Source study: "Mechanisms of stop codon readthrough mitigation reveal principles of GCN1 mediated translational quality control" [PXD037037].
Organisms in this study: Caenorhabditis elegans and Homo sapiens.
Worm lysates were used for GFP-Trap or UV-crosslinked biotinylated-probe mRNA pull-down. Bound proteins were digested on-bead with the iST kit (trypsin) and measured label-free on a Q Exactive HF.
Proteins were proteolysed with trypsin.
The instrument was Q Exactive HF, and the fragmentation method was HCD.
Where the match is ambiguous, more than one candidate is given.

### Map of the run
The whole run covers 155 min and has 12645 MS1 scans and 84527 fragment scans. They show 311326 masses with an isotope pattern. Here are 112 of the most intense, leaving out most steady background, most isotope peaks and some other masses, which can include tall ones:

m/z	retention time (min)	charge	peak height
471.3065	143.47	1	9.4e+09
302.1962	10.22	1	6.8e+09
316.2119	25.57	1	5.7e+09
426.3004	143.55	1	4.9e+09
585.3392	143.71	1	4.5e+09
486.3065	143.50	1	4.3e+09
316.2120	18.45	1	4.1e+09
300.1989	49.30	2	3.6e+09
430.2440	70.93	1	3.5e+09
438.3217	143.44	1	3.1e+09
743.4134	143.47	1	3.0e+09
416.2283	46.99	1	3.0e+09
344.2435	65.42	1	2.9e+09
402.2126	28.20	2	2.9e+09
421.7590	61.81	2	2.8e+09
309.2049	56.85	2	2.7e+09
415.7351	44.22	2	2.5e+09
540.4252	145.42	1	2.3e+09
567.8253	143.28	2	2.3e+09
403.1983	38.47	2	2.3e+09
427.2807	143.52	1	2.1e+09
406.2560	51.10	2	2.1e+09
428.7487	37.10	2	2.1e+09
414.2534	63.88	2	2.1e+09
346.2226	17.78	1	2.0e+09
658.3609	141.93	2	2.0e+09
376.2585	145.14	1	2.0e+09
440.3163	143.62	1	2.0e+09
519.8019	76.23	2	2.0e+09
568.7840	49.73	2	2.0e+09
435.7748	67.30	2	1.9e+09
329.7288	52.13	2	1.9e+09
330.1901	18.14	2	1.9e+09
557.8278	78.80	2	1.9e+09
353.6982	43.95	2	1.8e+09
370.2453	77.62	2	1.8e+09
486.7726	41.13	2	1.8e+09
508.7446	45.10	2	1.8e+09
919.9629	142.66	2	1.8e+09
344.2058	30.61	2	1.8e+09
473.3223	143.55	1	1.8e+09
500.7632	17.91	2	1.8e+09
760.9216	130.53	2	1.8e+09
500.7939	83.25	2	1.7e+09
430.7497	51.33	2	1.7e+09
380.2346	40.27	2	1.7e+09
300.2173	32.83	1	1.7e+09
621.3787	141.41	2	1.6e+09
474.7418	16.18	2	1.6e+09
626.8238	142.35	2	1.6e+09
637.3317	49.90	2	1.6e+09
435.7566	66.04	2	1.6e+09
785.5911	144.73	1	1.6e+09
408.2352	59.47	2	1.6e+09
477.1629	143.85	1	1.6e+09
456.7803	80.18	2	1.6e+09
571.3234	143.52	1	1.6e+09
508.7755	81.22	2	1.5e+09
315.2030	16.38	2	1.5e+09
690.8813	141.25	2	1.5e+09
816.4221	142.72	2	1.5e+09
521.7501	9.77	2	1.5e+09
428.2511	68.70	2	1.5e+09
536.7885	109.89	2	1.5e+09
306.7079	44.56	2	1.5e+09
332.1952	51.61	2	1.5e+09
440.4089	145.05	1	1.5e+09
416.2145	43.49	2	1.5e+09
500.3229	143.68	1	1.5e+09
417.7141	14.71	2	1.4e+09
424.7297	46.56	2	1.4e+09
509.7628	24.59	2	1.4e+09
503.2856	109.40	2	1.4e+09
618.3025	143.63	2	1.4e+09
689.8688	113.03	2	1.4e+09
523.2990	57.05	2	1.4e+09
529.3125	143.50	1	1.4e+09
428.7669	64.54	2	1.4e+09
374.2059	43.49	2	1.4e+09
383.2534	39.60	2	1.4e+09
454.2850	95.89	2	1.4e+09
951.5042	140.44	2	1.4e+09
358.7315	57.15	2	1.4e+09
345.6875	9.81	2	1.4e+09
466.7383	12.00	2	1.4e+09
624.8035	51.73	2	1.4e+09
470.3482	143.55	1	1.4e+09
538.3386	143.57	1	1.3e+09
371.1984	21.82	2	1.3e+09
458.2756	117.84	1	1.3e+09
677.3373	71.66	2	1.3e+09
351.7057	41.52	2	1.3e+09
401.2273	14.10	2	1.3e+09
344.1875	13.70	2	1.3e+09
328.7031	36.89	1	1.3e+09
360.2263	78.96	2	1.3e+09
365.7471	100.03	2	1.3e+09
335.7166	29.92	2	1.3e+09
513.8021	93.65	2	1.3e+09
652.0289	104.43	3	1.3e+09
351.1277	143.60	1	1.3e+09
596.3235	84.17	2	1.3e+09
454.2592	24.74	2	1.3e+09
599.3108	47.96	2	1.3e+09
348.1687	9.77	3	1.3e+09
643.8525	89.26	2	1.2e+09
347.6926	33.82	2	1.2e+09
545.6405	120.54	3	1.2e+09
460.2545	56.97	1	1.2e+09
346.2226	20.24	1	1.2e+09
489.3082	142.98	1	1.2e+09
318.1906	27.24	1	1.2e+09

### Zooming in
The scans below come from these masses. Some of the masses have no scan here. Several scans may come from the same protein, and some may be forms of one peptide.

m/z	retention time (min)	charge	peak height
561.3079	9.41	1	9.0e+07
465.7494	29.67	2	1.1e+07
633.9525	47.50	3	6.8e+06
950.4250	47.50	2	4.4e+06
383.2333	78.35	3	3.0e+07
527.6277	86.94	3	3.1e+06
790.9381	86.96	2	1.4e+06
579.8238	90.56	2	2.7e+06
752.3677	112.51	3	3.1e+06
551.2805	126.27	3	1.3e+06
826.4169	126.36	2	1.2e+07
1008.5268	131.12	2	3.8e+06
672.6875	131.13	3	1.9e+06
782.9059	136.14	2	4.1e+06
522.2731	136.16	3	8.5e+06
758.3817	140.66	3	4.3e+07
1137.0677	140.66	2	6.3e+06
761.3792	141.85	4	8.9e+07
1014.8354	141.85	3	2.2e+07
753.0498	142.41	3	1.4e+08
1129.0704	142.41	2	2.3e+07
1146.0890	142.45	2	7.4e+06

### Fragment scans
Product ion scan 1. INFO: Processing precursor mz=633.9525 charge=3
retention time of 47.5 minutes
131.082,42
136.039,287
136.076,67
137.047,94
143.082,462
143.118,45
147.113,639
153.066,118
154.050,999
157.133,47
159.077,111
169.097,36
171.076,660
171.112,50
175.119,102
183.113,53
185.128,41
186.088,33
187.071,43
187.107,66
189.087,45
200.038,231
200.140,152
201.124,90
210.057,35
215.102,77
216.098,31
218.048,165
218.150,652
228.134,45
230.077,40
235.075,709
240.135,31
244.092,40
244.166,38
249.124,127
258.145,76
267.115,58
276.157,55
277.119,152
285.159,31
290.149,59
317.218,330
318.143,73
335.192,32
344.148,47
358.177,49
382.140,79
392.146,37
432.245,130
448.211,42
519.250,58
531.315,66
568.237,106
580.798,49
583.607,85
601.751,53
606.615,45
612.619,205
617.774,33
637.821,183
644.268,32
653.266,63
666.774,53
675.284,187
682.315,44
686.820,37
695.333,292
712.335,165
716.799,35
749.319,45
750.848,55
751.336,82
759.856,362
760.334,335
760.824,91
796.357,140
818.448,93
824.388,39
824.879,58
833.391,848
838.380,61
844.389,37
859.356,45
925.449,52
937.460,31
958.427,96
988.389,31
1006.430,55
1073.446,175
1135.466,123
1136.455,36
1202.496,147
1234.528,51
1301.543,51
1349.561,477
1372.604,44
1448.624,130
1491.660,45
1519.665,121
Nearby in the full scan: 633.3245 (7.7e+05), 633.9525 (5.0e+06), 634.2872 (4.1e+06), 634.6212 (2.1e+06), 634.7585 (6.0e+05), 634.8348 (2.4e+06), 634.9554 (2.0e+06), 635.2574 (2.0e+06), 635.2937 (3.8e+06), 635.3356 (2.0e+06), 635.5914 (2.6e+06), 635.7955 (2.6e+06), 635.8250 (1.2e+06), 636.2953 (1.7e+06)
Putative IDs:
  SM[+15.9949]FEDNSREQEVDVAK: 0.99
Protein: J domain-containing protein (dnj-9, P91243)
Peak annotations: 147.113 = y(1); 171.076 = b(2)-CH4SO; 200.140 = y(2)-H2O; 201.124 = y(2)-NH3; 218.150 = y(2); 235.075 = b(2); 317.218 = y(3); 318.143 = b(3)-CH4SO; 344.148 = internal EVD; 382.140 = b(3); 392.146 = internal FED; 432.245 = y(4); 531.315 = y(5); 580.798 = y(10)++; 612.619 = precursor-CH4SO+++; 637.821 = y(11)++; 686.820 = y(12)-NH3++; 695.333 = y(12)++; 750.848 = y(13)-H2O++; 751.336 = y(13)-NH3++; 759.856 = y(13)++; 824.388 = y(14)-H2O++; 824.879 = y(14)-NH3++; 833.391 = y(14)++

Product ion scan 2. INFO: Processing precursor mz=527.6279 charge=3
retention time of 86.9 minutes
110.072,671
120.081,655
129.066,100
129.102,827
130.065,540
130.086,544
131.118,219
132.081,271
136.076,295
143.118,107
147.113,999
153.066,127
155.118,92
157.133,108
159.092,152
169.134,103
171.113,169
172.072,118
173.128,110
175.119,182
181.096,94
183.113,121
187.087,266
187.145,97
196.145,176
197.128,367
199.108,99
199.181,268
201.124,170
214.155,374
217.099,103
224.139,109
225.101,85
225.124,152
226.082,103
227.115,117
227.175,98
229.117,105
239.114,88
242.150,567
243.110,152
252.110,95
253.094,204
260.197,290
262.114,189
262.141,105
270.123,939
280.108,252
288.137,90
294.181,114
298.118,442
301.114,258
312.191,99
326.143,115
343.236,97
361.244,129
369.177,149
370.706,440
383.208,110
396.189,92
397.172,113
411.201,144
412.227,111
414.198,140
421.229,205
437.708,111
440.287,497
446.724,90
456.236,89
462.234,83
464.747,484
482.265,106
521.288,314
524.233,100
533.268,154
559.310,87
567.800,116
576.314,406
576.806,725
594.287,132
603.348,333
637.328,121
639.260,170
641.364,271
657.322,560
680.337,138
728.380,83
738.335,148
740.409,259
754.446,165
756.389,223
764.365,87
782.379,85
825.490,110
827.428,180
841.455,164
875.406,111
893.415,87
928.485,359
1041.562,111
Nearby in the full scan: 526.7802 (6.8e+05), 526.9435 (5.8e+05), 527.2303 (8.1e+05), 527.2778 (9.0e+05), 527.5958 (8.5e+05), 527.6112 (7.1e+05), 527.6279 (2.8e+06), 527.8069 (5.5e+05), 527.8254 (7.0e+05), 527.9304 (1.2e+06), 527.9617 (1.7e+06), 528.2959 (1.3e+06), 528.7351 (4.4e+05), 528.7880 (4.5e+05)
Putative IDs:
  ERELEVALSNPPVK: 0.99
Protein: Spliceosome associated factor 3, U4/U6 recycling protein (sart-3, Q17430)
Peak annotations: 129.102 = y(1)-H2O; 130.086 = y(1)-NH3; 147.113 = y(1); 343.236 = y(3); 440.287 = y(4); 641.364 = y(6); 657.322 = b(5); 754.446 = y(7); 756.389 = b(6); 825.490 = y(8); 827.428 = b(7)

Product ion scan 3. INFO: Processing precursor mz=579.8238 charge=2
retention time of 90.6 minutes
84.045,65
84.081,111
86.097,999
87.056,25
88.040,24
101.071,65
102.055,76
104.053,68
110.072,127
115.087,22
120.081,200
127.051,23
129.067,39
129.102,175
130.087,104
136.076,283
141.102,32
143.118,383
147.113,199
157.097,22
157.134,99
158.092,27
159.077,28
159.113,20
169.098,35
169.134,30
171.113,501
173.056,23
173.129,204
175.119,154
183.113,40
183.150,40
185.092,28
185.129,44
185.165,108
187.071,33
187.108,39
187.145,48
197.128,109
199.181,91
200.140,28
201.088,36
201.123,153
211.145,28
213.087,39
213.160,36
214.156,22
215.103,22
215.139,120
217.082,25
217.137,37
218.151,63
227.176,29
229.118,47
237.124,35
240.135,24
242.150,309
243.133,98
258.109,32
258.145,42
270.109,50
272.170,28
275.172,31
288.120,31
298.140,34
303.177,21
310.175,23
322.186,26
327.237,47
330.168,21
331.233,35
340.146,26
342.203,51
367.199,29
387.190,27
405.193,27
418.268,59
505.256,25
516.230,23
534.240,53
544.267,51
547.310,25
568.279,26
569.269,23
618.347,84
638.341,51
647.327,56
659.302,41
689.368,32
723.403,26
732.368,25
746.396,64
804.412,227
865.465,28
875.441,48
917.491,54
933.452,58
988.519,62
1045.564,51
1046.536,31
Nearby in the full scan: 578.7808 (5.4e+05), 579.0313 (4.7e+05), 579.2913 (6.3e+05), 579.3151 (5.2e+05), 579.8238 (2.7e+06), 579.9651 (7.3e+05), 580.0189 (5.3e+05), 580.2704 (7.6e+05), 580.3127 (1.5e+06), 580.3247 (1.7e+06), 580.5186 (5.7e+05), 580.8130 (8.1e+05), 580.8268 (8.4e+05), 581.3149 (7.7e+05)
Putative IDs:
  LGALGEAESLAK: 0.99
Protein: Uncharacterized protein (CELE_T22C1.9, Q22669)
Peak annotations: 84.045 = imm. E-H2O; 84.081 = imm. K-NH3; 86.097 = imm. L/I; 101.071 = internal GA-CO; 102.055 = imm. E; 129.067 = internal GA; 129.102 = y(1)-H2O; 130.087 = y(1)-NH3; 143.118 = a(2); 147.113 = y(1); 157.134 = internal AL-CO; 159.077 = internal GE-CO; 171.113 = b(2); 185.129 = internal AL; 187.071 = internal GE; 200.140 = y(2)-H2O; 201.088 = internal EA; 201.123 = y(2)-NH3; 214.156 = a(3); 217.082 = internal ES; 218.151 = y(2); 242.150 = b(3); 258.109 = internal GEA; 270.109 = internal AES-H2O; 288.120 = internal AES; 330.168 = internal ESL; 331.233 = y(3); 418.268 = y(4); 547.310 = y(5); 618.347 = y(6); 804.412 = y(8); 917.491 = y(9); 1045.564 = y(11)
Looks chimeric with: ILDEALAVC[+57.0215]R (2+), giving 175.119 = y(1); 227.176 = b(2); 342.203 = b(3); 505.256 = y(4); 933.452 = y(8); 1046.536 = y(9)

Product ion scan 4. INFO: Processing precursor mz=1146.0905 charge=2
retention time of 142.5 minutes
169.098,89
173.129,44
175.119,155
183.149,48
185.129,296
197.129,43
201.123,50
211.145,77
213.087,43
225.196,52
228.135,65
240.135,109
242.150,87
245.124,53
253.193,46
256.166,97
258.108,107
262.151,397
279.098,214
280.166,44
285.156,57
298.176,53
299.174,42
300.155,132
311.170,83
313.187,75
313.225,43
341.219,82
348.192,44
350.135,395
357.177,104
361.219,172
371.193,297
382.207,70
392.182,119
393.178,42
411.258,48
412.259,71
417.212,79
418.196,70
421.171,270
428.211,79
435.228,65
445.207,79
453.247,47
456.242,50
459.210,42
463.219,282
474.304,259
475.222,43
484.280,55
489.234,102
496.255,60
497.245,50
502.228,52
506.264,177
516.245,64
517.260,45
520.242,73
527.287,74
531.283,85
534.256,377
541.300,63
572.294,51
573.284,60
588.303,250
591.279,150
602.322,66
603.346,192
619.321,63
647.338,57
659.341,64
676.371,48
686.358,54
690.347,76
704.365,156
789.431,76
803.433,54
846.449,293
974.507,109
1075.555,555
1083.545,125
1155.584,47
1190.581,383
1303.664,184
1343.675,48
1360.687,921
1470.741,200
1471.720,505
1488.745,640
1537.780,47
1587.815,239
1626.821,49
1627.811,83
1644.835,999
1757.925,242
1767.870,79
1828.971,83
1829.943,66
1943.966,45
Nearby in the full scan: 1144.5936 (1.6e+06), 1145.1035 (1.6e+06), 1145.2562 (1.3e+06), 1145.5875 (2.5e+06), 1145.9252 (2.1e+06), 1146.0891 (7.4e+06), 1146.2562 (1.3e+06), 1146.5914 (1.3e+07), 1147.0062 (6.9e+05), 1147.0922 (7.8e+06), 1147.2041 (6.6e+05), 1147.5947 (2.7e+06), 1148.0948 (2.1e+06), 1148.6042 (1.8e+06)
Putative IDs:
  AIYDALGVQGLDTQGWELVSR: 0.99
Protein: J domain-containing protein (dnj-9, P91243)
Peak annotations: 175.119 = y(1); 185.129 = b(2); 228.135 = internal VQ; 242.150 = internal ALG; 245.124 = y(2)-NH3; 262.151 = y(2); 279.098 = internal YD; 285.156 = internal GVQ; 299.174 = internal QGL; 300.155 = internal DAL; 341.219 = internal ALGV; 348.192 = b(3); 350.135 = internal YDA; 357.177 = internal DALG; 361.219 = y(3); 392.182 = internal IYD; 445.207 = b(4)-H2O; 463.219 = b(4); 474.304 = y(4); 506.264 = a(5); 516.245 = b(5)-H2O; 534.256 = b(5); 603.346 = y(5); 647.338 = b(6); 676.371 = a(7); 686.358 = b(7)-H2O; 704.365 = b(7); 789.431 = y(6); 803.433 = b(8); 846.449 = y(7); 974.507 = y(8); 1075.555 = y(9); 1190.581 = y(10); 1303.664 = y(11); 1360.687 = y(12); 1470.741 = y(13)-H2O; 1471.720 = y(13)-NH3; 1488.745 = y(13); 1587.815 = y(14); 1626.821 = y(15)-H2O; 1627.811 = y(15)-NH3; 1644.835 = y(15); 1757.925 = y(16); 1828.971 = y(17)

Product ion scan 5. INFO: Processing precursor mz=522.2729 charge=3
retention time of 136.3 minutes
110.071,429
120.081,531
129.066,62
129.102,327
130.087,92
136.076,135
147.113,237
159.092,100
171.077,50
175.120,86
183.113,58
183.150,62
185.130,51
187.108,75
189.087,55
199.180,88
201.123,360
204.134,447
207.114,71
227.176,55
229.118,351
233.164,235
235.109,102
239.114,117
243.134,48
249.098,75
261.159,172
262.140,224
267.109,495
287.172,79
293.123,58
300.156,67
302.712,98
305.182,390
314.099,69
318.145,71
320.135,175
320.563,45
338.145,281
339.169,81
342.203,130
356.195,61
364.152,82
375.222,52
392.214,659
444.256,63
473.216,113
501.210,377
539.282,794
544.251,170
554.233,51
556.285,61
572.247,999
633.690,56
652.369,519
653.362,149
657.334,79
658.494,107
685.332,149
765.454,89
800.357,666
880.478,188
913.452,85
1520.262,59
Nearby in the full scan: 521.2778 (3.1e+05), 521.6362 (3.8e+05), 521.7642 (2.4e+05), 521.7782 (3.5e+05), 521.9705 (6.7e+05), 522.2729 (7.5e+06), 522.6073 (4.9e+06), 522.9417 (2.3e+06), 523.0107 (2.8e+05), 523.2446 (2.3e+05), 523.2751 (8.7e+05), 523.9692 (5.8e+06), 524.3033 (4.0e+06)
Putative IDs:
  HEAYAIDILFSTGK: 0.99
Protein: Peptidase M24 domain-containing protein (CELE_W08E12.7, Q9N5B3)
Peak annotations: 110.071 = imm. H; 120.081 = imm. F; 129.102 = y(1)-H2O; 130.087 = y(1)-NH3; 136.076 = imm. Y; 147.113 = y(1); 171.077 = internal ST-H2O; 185.130 = internal AI; 187.108 = y(2)-NH3; 189.087 = internal ST; 199.180 = internal IL-CO; 201.123 = internal ID-CO; 204.134 = y(2); 207.114 = internal AY-CO; 227.176 = internal IL; 229.118 = internal ID; 233.164 = internal LF-CO; 235.109 = internal AY; 239.114 = a(2); 249.098 = b(2)-H2O; 261.159 = internal LF; 267.109 = b(2); 287.172 = y(3)-H2O; 300.156 = internal AID; 305.182 = y(3); 320.135 = b(3)-H2O; 338.145 = b(3); 342.203 = internal IDI; 364.152 = internal EAY; 392.214 = y(4); 473.216 = a(4); 501.210 = b(4); 539.282 = y(5); 544.251 = a(5); 554.233 = b(5)-H2O; 572.247 = b(5); 652.369 = y(6); 657.334 = a(6); 685.332 = b(6); 765.454 = y(7); 800.357 = b(7); 880.478 = y(8)

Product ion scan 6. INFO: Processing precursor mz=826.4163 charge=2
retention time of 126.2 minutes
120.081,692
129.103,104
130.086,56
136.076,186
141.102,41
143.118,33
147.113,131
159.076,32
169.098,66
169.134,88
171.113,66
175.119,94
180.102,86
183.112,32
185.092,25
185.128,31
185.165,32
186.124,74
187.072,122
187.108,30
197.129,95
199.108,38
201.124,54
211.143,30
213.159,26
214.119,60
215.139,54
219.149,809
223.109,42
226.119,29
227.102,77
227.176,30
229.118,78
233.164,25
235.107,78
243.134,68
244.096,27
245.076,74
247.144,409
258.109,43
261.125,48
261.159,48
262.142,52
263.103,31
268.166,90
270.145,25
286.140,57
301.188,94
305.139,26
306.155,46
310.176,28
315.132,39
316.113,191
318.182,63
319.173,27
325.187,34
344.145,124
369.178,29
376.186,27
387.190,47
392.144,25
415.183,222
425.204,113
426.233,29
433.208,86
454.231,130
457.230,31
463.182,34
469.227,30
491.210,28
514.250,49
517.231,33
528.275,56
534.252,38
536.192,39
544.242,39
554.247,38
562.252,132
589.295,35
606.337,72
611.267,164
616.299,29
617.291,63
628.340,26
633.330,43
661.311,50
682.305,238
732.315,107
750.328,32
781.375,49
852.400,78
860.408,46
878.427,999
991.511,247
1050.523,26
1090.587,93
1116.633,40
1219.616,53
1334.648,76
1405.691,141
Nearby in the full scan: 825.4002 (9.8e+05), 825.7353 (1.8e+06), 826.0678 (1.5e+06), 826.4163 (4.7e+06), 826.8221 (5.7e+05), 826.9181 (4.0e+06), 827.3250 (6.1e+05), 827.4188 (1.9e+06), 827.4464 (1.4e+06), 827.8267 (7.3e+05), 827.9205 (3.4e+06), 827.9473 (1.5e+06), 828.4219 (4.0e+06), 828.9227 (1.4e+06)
Putative IDs:
  FVADEVIPVAGEYDK: 0.99
Protein: Medium-chain specific acyl-CoA dehydrogenase, mitochondrial (acdh-7, Q22781)
Peak annotations: 120.081 = imm. F; 129.103 = y(1)-H2O; 130.086 = y(1)-NH3; 136.076 = imm. Y; 143.118 = internal VA-CO; 147.113 = y(1); 159.076 = internal AD-CO; 169.134 = internal PV-CO; 171.113 = internal VA; 185.165 = internal VI-CO; 187.072 = internal AD; 197.129 = internal PV; 201.124 = internal EV-CO; 211.143 = internal IP; 213.159 = internal VI; 219.149 = a(2); 229.118 = internal EV; 245.076 = internal DE; 247.144 = b(2); 258.109 = internal AGE; 262.142 = y(2); 268.166 = internal PVA; 286.140 = internal VAD; 316.113 = internal ADE; 318.182 = b(3); 325.187 = internal PVAG; 344.145 = internal DEV; 415.183 = internal VADE; 425.204 = y(3); 433.208 = b(4); 454.231 = internal PVAGE; 457.230 = internal DEVI; 544.242 = b(5)-H2O; 554.247 = y(4); 562.252 = b(5); 611.267 = y(5); 617.291 = internal PVAGEY; 682.305 = y(6); 781.375 = y(7); 878.427 = y(8); 991.511 = y(9); 1090.587 = y(10); 1219.616 = y(11); 1334.648 = y(12); 1405.691 = y(13)

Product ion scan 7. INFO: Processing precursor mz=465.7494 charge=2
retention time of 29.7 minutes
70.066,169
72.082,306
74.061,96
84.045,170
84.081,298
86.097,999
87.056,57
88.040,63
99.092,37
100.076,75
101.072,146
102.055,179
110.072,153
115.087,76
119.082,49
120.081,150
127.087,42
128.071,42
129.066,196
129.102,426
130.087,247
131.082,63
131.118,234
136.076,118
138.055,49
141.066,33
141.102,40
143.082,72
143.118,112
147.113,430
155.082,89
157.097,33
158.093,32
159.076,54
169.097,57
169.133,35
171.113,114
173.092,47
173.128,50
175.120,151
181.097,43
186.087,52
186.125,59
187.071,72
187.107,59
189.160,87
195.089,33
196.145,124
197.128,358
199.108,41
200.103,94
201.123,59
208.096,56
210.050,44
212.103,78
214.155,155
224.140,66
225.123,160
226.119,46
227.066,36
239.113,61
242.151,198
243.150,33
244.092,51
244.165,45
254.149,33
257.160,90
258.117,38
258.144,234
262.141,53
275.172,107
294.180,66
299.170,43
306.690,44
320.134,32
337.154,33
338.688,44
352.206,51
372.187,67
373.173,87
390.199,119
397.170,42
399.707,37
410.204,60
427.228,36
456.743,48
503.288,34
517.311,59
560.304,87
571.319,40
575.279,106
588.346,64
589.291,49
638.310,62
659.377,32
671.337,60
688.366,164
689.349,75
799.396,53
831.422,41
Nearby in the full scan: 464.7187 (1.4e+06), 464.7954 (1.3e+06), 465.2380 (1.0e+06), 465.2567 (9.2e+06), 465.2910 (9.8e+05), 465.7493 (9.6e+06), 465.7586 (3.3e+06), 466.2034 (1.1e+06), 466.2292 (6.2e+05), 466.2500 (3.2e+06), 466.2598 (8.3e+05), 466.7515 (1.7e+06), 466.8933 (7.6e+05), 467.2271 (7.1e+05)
Putative IDs:
  QIEGIDQK: 0.98
Protein: Tetraspanin (tsp-9, Q18177)
Peak annotations: 84.045 = imm. E-H2O; 84.081 = imm. K-NH3; 86.097 = imm. L/I; 88.040 = imm. D; 101.072 = a(1); 102.055 = imm. E; 129.102 = y(1)-H2O; 130.087 = y(1)-NH3; 147.113 = y(1); 214.155 = a(2); 224.140 = b(2)-H2O; 225.123 = b(2)-NH3; 242.151 = b(2); 257.160 = y(2)-H2O; 258.144 = y(2)-NH3; 275.172 = y(2); 372.187 = y(3)-H2O; 373.173 = y(3)-NH3; 390.199 = y(3); 410.204 = b(4)-H2O; 456.743 = precursor-H2O++; 503.288 = y(4); 560.304 = y(5); 638.310 = b(6)-H2O; 671.337 = y(6)-H2O; 689.349 = y(6)

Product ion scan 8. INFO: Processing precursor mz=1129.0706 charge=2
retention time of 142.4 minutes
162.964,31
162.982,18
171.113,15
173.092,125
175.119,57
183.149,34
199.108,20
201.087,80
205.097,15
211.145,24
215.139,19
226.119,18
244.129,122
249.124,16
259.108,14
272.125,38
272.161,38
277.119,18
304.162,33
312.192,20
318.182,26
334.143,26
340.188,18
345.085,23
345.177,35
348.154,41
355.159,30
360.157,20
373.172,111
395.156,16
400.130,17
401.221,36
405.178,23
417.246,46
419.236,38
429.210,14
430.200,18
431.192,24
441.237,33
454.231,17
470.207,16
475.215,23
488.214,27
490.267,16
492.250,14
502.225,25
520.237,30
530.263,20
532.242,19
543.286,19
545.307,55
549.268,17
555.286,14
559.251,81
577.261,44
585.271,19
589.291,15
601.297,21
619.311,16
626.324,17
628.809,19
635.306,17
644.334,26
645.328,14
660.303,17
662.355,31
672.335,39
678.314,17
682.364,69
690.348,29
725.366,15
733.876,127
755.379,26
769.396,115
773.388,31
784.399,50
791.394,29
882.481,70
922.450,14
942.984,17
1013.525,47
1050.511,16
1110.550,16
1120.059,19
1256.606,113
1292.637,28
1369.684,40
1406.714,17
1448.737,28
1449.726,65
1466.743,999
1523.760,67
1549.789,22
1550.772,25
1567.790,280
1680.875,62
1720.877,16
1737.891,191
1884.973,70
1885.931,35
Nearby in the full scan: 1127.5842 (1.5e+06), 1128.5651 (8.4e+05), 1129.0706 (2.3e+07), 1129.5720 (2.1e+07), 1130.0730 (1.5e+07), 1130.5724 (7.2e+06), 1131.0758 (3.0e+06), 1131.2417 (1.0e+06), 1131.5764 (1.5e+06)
Putative IDs:
  TAAEFGLTPIENMLSHQLER: 0.99
Protein: Peptidase M24 domain-containing protein (CELE_W08E12.7, Q9N5B3)
Peak annotations: 171.113 = internal GL; 173.092 = b(2); 175.119 = y(1); 183.149 = internal PI-CO; 199.108 = internal TP; 201.087 = internal AE; 205.097 = internal FG; 211.145 = internal PI; 215.139 = internal LT; 226.119 = b(3)-H2O; 244.129 = b(3); 249.124 = internal EF-CO; 259.108 = internal EF-H2O; 272.125 = internal AAE; 272.161 = internal GLT; 277.119 = internal EF; 304.162 = y(2); 312.192 = internal LTP; 318.182 = internal FGL; 334.143 = internal EFG; 340.188 = internal PIE; 345.177 = a(4); 348.154 = internal AEF; 355.159 = b(4)-H2O; 373.172 = b(4); 405.178 = internal AEFG; 417.246 = y(3); 441.237 = internal TPIE; 454.231 = internal PIEN; 488.214 = internal IENM; 502.225 = b(5)-H2O; 520.237 = b(5); 545.307 = y(4); 549.268 = a(6); 559.251 = b(6)-H2O; 577.261 = b(6); 585.271 = internal PIENM; 628.809 = y(10)++; 662.355 = a(7); 672.335 = b(7)-H2O; 682.364 = y(5); 690.348 = b(7); 725.366 = y(12)-NH3++; 733.876 = y(12)++; 769.396 = y(6); 773.388 = b(8)-H2O; 784.399 = y(13)++; 791.394 = b(8); 882.481 = y(7); 942.984 = y(16)++; 1013.525 = y(8); 1120.059 = precursor-H2O++; 1256.606 = y(10); 1369.684 = y(11); 1448.737 = y(12)-H2O; 1449.726 = y(12)-NH3; 1466.743 = y(12); 1549.789 = y(13)-H2O; 1550.772 = y(13)-NH3; 1567.790 = y(13); 1680.875 = y(14); 1720.877 = y(15)-NH3; 1737.891 = y(15); 1884.973 = y(16)

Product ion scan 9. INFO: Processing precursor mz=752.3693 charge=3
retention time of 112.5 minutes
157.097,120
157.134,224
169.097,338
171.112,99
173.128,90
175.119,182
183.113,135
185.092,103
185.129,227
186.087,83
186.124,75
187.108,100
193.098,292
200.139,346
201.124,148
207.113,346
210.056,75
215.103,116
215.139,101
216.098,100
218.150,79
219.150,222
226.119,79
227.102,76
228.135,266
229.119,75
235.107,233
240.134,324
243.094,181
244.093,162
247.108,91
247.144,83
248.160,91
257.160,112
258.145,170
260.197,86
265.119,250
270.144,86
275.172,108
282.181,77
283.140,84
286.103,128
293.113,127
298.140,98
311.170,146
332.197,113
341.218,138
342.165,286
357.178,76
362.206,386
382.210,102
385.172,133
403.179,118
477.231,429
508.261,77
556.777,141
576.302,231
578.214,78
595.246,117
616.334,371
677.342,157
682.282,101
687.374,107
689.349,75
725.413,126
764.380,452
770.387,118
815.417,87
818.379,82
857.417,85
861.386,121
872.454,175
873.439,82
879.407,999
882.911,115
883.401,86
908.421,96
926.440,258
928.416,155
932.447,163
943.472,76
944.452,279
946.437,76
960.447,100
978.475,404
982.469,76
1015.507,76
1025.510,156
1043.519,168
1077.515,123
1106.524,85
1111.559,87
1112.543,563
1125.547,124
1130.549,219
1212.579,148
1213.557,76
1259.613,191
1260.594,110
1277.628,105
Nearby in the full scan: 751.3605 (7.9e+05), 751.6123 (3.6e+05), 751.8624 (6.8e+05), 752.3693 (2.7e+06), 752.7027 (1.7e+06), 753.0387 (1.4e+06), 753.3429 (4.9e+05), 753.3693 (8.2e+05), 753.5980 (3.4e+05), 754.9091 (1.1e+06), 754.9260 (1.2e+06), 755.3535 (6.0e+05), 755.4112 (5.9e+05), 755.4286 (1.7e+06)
Putative IDs:
  LAFVSHDSSVSFVDSTVDSQK: 0.99
Protein: Actin-related protein 2/3 complex subunit (arx-3, A0A3P6PCS5)
Peak annotations: 157.134 = a(2); 169.097 = internal VS-H2O; 173.128 = internal TV-CO; 183.113 = internal TV-H2O; 185.129 = b(2); 187.108 = internal VS; 201.124 = internal TV; 207.113 = internal SF-CO; 215.103 = internal VD; 216.098 = internal SQ; 219.150 = internal FV-CO; 235.107 = internal SF; 247.144 = internal FV; 257.160 = y(2)-H2O; 258.145 = y(2)-NH3; 275.172 = y(2); 332.197 = b(3); 362.206 = y(3); 477.231 = y(4); 556.777 = b(11)-H2O++; 576.302 = y(5); 677.342 = y(6); 764.380 = y(7); 770.387 = b(7); 857.417 = b(8); 879.407 = y(8); 926.440 = b(9)-H2O; 944.452 = b(9); 978.475 = y(9); 1025.510 = b(10)-H2O; 1043.519 = b(10); 1112.543 = b(11)-H2O; 1125.547 = y(10); 1130.549 = b(11); 1212.579 = y(11); 1259.613 = b(12)-H2O; 1277.628 = b(12)

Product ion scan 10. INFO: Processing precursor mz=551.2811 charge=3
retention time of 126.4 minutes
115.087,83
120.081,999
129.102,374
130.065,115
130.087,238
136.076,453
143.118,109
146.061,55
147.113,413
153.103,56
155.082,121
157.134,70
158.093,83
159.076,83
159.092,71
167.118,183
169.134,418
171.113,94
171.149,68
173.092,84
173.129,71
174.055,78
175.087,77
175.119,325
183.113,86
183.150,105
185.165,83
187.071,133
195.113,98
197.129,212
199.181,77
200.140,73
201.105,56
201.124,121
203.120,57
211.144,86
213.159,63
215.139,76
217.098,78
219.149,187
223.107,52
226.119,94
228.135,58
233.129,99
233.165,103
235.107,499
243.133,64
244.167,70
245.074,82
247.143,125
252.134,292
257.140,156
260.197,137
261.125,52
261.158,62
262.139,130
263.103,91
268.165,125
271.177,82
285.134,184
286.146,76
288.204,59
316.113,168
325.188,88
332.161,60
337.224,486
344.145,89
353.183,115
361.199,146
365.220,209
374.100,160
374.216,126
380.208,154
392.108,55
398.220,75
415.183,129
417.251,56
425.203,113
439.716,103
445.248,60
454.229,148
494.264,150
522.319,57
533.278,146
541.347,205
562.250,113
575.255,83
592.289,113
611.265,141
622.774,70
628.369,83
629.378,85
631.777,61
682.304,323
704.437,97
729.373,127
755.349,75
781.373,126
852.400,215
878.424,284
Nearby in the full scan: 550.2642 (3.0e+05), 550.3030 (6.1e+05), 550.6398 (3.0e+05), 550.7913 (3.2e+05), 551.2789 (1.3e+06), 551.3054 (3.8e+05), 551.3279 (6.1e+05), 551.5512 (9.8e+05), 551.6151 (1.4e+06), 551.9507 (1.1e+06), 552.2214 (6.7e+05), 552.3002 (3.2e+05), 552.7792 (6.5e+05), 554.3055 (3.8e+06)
Same neutral mass as scan 6, at another charge and at about the same time. The peaks in common include that scan's b(5), y(1), y(2), y(3), y(5), y(6), y(7) and y(8).
Putative IDs:
  FVADEVIPVAGEYDK: 0.99
Protein: Medium-chain specific acyl-CoA dehydrogenase, mitochondrial (acdh-7, Q22781)
Peak annotations: 120.081 = imm. F; 129.102 = y(1)-H2O; 130.087 = y(1)-NH3; 136.076 = imm. Y; 147.113 = y(1); 219.149 = a(2); 228.135 = internal VAG; 247.143 = b(2); 262.139 = y(2); 268.165 = internal PVA; 316.113 = internal ADE; 325.188 = internal PVAG; 344.145 = internal DEV; 415.183 = internal VADE; 425.203 = y(3); 439.716 = y(8)++; 454.229 = internal PVAGE; 562.250 = b(5); 611.265 = y(5); 682.304 = y(6); 781.373 = y(7); 878.424 = y(8)

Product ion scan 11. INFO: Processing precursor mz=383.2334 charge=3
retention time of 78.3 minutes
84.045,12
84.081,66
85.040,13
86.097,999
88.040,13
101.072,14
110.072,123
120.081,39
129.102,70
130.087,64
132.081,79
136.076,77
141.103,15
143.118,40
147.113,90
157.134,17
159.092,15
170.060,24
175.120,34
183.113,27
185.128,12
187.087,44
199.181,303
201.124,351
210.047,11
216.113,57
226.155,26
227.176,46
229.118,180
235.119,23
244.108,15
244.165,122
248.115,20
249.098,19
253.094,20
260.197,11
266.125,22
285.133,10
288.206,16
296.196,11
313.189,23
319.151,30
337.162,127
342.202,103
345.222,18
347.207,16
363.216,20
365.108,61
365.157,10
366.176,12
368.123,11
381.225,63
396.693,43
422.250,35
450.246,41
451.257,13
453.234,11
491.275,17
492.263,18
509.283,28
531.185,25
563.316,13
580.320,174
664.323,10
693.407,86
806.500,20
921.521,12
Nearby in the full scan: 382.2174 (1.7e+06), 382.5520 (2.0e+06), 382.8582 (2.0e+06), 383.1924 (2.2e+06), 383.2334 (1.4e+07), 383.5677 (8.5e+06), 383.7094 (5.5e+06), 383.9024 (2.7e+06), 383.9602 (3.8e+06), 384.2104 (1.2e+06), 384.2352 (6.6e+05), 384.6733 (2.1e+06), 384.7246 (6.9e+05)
Putative IDs:
  VEILRFDKK: 0.35
Protein: Protein archease-like (arch-1, Q9TZN1), if the peptide is right
Peak annotations: 84.045 = imm. E-H2O; 84.081 = imm. K-NH3; 86.097 = imm. L/I; 88.040 = imm. D; 120.081 = imm. F; 129.102 = y(1)-H2O; 130.087 = y(1)-NH3; 147.113 = y(1); 199.181 = internal IL-CO; 201.124 = a(2); 227.176 = internal IL; 229.118 = b(2); 342.202 = b(3); 347.207 = y(5)++; 693.407 = y(5)

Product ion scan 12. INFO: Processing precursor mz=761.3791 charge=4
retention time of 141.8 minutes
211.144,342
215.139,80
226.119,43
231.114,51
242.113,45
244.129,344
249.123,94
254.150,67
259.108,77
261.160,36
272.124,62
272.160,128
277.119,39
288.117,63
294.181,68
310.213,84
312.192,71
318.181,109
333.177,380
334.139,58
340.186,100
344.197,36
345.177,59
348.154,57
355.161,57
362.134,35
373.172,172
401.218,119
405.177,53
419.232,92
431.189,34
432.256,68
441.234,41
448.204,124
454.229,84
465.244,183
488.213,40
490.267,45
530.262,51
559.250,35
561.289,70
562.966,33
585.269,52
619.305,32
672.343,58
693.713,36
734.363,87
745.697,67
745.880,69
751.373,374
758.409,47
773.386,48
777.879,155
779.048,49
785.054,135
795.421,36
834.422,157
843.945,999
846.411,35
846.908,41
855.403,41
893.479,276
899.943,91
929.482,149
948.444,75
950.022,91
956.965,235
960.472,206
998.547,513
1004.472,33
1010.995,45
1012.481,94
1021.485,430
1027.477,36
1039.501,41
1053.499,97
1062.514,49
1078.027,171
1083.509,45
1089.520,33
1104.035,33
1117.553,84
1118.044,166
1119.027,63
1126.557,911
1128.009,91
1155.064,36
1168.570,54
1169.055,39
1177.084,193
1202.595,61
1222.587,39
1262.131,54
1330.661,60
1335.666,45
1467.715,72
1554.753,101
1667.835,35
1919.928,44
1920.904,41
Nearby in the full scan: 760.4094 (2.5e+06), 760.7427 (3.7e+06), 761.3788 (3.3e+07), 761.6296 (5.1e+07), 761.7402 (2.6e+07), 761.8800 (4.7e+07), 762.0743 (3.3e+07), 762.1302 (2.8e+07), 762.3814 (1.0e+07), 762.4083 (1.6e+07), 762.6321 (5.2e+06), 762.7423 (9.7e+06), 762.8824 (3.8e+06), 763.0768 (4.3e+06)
Relative to scan 8, this peptide measures about 785.36 Da heavier. Recurring here: that scan's b(3) and b(4). Shifted by that mass: that scan's y(1) to 960.472 (y(8) here), y(2) to 1089.520 (y(9) here), y(3) to 1202.595 (y(10) here), y(4) to 1330.661 (y(11) here), y(5) to 1467.715 (y(12) here).
Putative IDs:
  TAAEFGLTPIENMLSHQLERNEIDGEK: 0.99
Protein: Peptidase M24 domain-containing protein (CELE_W08E12.7, Q9N5B3)
Peak annotations: 211.144 = internal PI; 215.139 = internal LT; 226.119 = b(3)-H2O; 244.129 = b(3); 249.123 = internal EF-CO; 254.150 = internal GLT-H2O; 259.108 = internal EF-H2O; 272.124 = internal AAE; 272.160 = internal GLT; 277.119 = internal EF; 294.181 = internal LTP-H2O; 312.192 = internal LTP; 318.181 = internal FGL; 333.177 = y(3); 334.139 = internal EFG; 340.186 = internal PIE; 345.177 = a(4); 348.154 = internal AEF; 355.161 = b(4)-H2O; 373.172 = b(4); 405.177 = internal AEFG; 419.232 = internal FGLT; 441.234 = internal TPIE; 448.204 = y(4); 454.229 = internal PIEN; 559.250 = b(6)-H2O; 561.289 = y(5); 585.269 = internal PIENM; 734.363 = y(12)++; 751.373 = y(19)+++; 773.386 = b(8)-H2O; 777.879 = y(13)++; 785.054 = b(21)+++; 834.422 = y(14)++; 899.943 = y(15)++; 948.444 = y(16)-NH3++; 956.965 = y(16)++; 960.472 = y(8); 1012.481 = y(17)-H2O++; 1021.485 = y(17)++; 1078.027 = y(18)++; 1089.520 = y(9); 1117.553 = y(19)-H2O++; 1118.044 = y(19)-NH3++; 1126.557 = y(19)++; 1168.570 = b(21)-NH3++; 1177.084 = b(21)++; 1202.595 = y(10); 1262.131 = y(22)++; 1330.661 = y(11); 1335.666 = y(23)++; 1467.715 = y(12); 1554.753 = y(13); 1667.835 = y(14)

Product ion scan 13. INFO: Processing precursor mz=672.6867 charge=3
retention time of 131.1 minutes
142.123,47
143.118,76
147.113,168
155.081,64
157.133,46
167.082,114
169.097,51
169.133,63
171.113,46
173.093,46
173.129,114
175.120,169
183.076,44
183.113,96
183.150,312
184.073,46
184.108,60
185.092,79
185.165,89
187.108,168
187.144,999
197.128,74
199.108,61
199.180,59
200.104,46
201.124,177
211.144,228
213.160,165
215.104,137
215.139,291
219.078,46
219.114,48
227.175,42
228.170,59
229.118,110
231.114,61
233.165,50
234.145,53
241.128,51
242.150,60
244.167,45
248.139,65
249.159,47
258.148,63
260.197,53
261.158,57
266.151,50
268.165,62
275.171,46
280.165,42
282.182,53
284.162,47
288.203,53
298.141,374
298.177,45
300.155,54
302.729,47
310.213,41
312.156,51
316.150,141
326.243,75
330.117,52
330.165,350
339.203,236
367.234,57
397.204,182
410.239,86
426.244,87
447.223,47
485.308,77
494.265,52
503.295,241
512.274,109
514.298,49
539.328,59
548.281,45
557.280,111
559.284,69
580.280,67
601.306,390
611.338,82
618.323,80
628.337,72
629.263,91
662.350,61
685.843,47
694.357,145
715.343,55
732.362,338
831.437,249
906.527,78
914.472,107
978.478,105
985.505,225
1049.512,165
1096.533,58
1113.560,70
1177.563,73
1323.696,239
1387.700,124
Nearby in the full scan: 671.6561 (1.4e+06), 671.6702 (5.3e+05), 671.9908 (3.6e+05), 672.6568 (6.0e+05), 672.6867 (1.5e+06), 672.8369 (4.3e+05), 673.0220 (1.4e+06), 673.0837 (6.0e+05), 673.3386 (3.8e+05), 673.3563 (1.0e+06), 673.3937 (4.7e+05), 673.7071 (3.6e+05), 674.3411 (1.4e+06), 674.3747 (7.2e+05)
Putative IDs:
  TIDVTVPLQAM[+15.9949]VNDSQLR: 0.99
Protein: J domain-containing protein (dnj-9, P91243)
Peak annotations: 175.120 = y(1); 187.144 = a(2); 197.128 = b(2)-H2O; 215.139 = b(2); 280.165 = internal TVP-H2O; 288.203 = y(2); 298.141 = internal DVT-H2O; 298.177 = internal TVP; 310.213 = internal VPL; 312.156 = b(3)-H2O; 316.150 = internal DVT; 330.165 = b(3); 339.203 = internal PLQ; 410.239 = internal PLQA; 503.295 = y(4); 512.274 = b(5)-H2O; 557.280 = internal PLQAM[+15.9949]; 580.280 = y(10)-H2O++; 601.306 = y(5)-NH3; 611.338 = b(6)-H2O; 618.323 = y(5); 685.843 = y(12)-NH3++; 694.357 = y(12)++; 715.343 = y(6)-NH3; 732.362 = y(6); 831.437 = y(7); 914.472 = y(8)-CH4SO; 978.478 = y(8); 985.505 = y(9)-CH4SO; 1049.512 = y(9); 1113.560 = y(10)-CH4SO; 1177.563 = y(10); 1387.700 = y(12)

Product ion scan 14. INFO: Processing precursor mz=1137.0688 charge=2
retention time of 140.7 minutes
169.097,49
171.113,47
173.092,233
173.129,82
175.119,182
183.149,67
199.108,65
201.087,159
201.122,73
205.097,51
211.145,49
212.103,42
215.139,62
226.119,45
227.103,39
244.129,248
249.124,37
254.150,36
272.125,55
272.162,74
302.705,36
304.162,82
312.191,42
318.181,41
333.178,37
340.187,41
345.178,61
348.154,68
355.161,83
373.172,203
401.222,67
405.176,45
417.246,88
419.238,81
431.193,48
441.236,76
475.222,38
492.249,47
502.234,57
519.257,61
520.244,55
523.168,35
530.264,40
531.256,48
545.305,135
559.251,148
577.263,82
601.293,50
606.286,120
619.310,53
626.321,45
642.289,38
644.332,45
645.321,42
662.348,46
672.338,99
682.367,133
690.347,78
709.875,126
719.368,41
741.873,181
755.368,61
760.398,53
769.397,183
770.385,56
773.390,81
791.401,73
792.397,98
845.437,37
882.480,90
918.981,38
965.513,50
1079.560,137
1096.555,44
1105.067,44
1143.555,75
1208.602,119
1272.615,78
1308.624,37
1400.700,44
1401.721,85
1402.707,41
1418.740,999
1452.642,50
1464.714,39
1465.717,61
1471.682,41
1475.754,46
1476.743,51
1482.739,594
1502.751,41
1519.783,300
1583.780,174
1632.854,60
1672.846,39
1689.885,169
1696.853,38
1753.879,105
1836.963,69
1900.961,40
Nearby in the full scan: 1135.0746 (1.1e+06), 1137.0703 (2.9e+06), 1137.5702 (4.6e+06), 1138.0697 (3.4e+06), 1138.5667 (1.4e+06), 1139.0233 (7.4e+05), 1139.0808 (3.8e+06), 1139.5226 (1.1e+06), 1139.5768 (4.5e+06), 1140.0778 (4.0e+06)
Relative to scan 8, this peptide measures about 16.00 Da heavier. Recurring here: scan 8's b(8), y(1), y(2), y(3), y(4), y(5), y(6) and y(7). Shifted by that mass, divided by the ion's charge: scan 8's y(12) to 1482.739, y(12)++ to 741.873, y(13) to 1583.780, y(13)++ to 792.397, y(15) to 1753.879.
Putative IDs:
  TAAEFGLTPIENM[+15.9949]LSHQLER: 0.99
Protein: Peptidase M24 domain-containing protein (CELE_W08E12.7, Q9N5B3)
Peak annotations: 171.113 = internal GL; 173.092 = b(2); 173.129 = internal LS-CO; 175.119 = y(1); 183.149 = internal PI-CO; 199.108 = internal TP; 201.087 = internal AE; 201.122 = internal LS; 205.097 = internal FG; 211.145 = internal PI; 215.139 = internal LT; 226.119 = b(3)-H2O; 244.129 = b(3); 254.150 = internal GLT-H2O; 272.125 = internal AAE; 272.162 = internal GLT; 304.162 = y(2); 312.191 = internal LTP; 318.181 = internal FGL; 340.187 = internal PIE; 345.178 = a(4); 348.154 = internal AEF; 355.161 = b(4)-H2O; 373.172 = b(4); 405.176 = internal AEFG; 417.246 = y(3); 441.236 = internal TPIE; 492.249 = a(5); 502.234 = b(5)-H2O; 520.244 = b(5); 545.305 = y(4); 559.251 = b(6)-H2O; 577.263 = b(6); 662.348 = a(7); 672.338 = b(7)-H2O; 682.367 = y(5); 690.347 = b(7); 709.875 = y(12)-CH4SO++; 741.873 = y(12)++; 760.398 = y(13)-CH4SO++; 769.397 = y(6); 773.390 = b(8)-H2O; 791.401 = b(8); 792.397 = y(13)++; 882.480 = y(7); 965.513 = y(8)-CH4SO; 1079.560 = y(9)-CH4SO; 1105.067 = precursor-CH4SO++; 1143.555 = y(9); 1208.602 = y(10)-CH4SO; 1418.740 = y(12)-CH4SO; 1465.717 = y(12)-NH3; 1482.739 = y(12); 1519.783 = y(13)-CH4SO; 1583.780 = y(13); 1689.885 = y(15)-CH4SO; 1753.879 = y(15); 1836.963 = y(16)-CH4SO; 1900.961 = y(16)

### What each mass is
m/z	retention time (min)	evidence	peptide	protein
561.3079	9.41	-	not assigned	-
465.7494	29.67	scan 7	QIEGIDQK	tsp-9
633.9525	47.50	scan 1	SM[+15.9949]FEDNSREQEVDVAK	dnj-9
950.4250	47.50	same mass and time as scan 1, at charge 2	SM[+15.9949]FEDNSREQEVDVAK	dnj-9
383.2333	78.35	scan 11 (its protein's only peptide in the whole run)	VEILRFDKK (only a guess)	arch-1, if the peptide is right (rests on one peptide)
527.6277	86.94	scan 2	ERELEVALSNPPVK	sart-3
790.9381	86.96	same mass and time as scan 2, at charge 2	ERELEVALSNPPVK	sart-3
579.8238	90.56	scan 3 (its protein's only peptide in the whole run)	LGALGEAESLAK	Uncharacterized protein (Q22669) (rests on one peptide)
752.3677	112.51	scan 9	LAFVSHDSSVSFVDSTVDSQK	arx-3
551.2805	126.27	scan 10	FVADEVIPVAGEYDK	acdh-7
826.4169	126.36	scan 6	FVADEVIPVAGEYDK	acdh-7
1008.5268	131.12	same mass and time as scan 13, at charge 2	TIDVTVPLQAM[+15.9949]VNDSQLR	dnj-9
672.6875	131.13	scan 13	TIDVTVPLQAM[+15.9949]VNDSQLR	dnj-9
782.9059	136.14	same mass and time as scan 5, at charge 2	HEAYAIDILFSTGK	Peptidase M24 domain-containing protein (Q9N5B3)
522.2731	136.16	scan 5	HEAYAIDILFSTGK	Peptidase M24 domain-containing protein (Q9N5B3)
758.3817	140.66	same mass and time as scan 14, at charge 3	TAAEFGLTPIENM[+15.9949]LSHQLER	Peptidase M24 domain-containing protein (Q9N5B3)
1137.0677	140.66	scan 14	TAAEFGLTPIENM[+15.9949]LSHQLER	Peptidase M24 domain-containing protein (Q9N5B3)
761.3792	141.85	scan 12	TAAEFGLTPIENMLSHQLERNEIDGEK	Peptidase M24 domain-containing protein (Q9N5B3)
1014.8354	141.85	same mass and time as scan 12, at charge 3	TAAEFGLTPIENMLSHQLERNEIDGEK	Peptidase M24 domain-containing protein (Q9N5B3)
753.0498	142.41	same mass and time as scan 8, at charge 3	TAAEFGLTPIENMLSHQLER	Peptidase M24 domain-containing protein (Q9N5B3)
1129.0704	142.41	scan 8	TAAEFGLTPIENMLSHQLER	Peptidase M24 domain-containing protein (Q9N5B3)
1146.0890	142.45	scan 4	AIYDALGVQGLDTQGWELVSR	dnj-9

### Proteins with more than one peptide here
- Scans 1, 4 and 13: 3 peptides of J domain-containing protein (dnj-9, P91243). These scans cover residues 88-108, 424-439 and 492-509 of its 564 residues.
- Scans 5, 8, 12 and 14: 3 peptides of Peptidase M24 domain-containing protein (CELE_W08E12.7, Q9N5B3). These scans cover residues 184-210 and 232-245 of its 391 residues.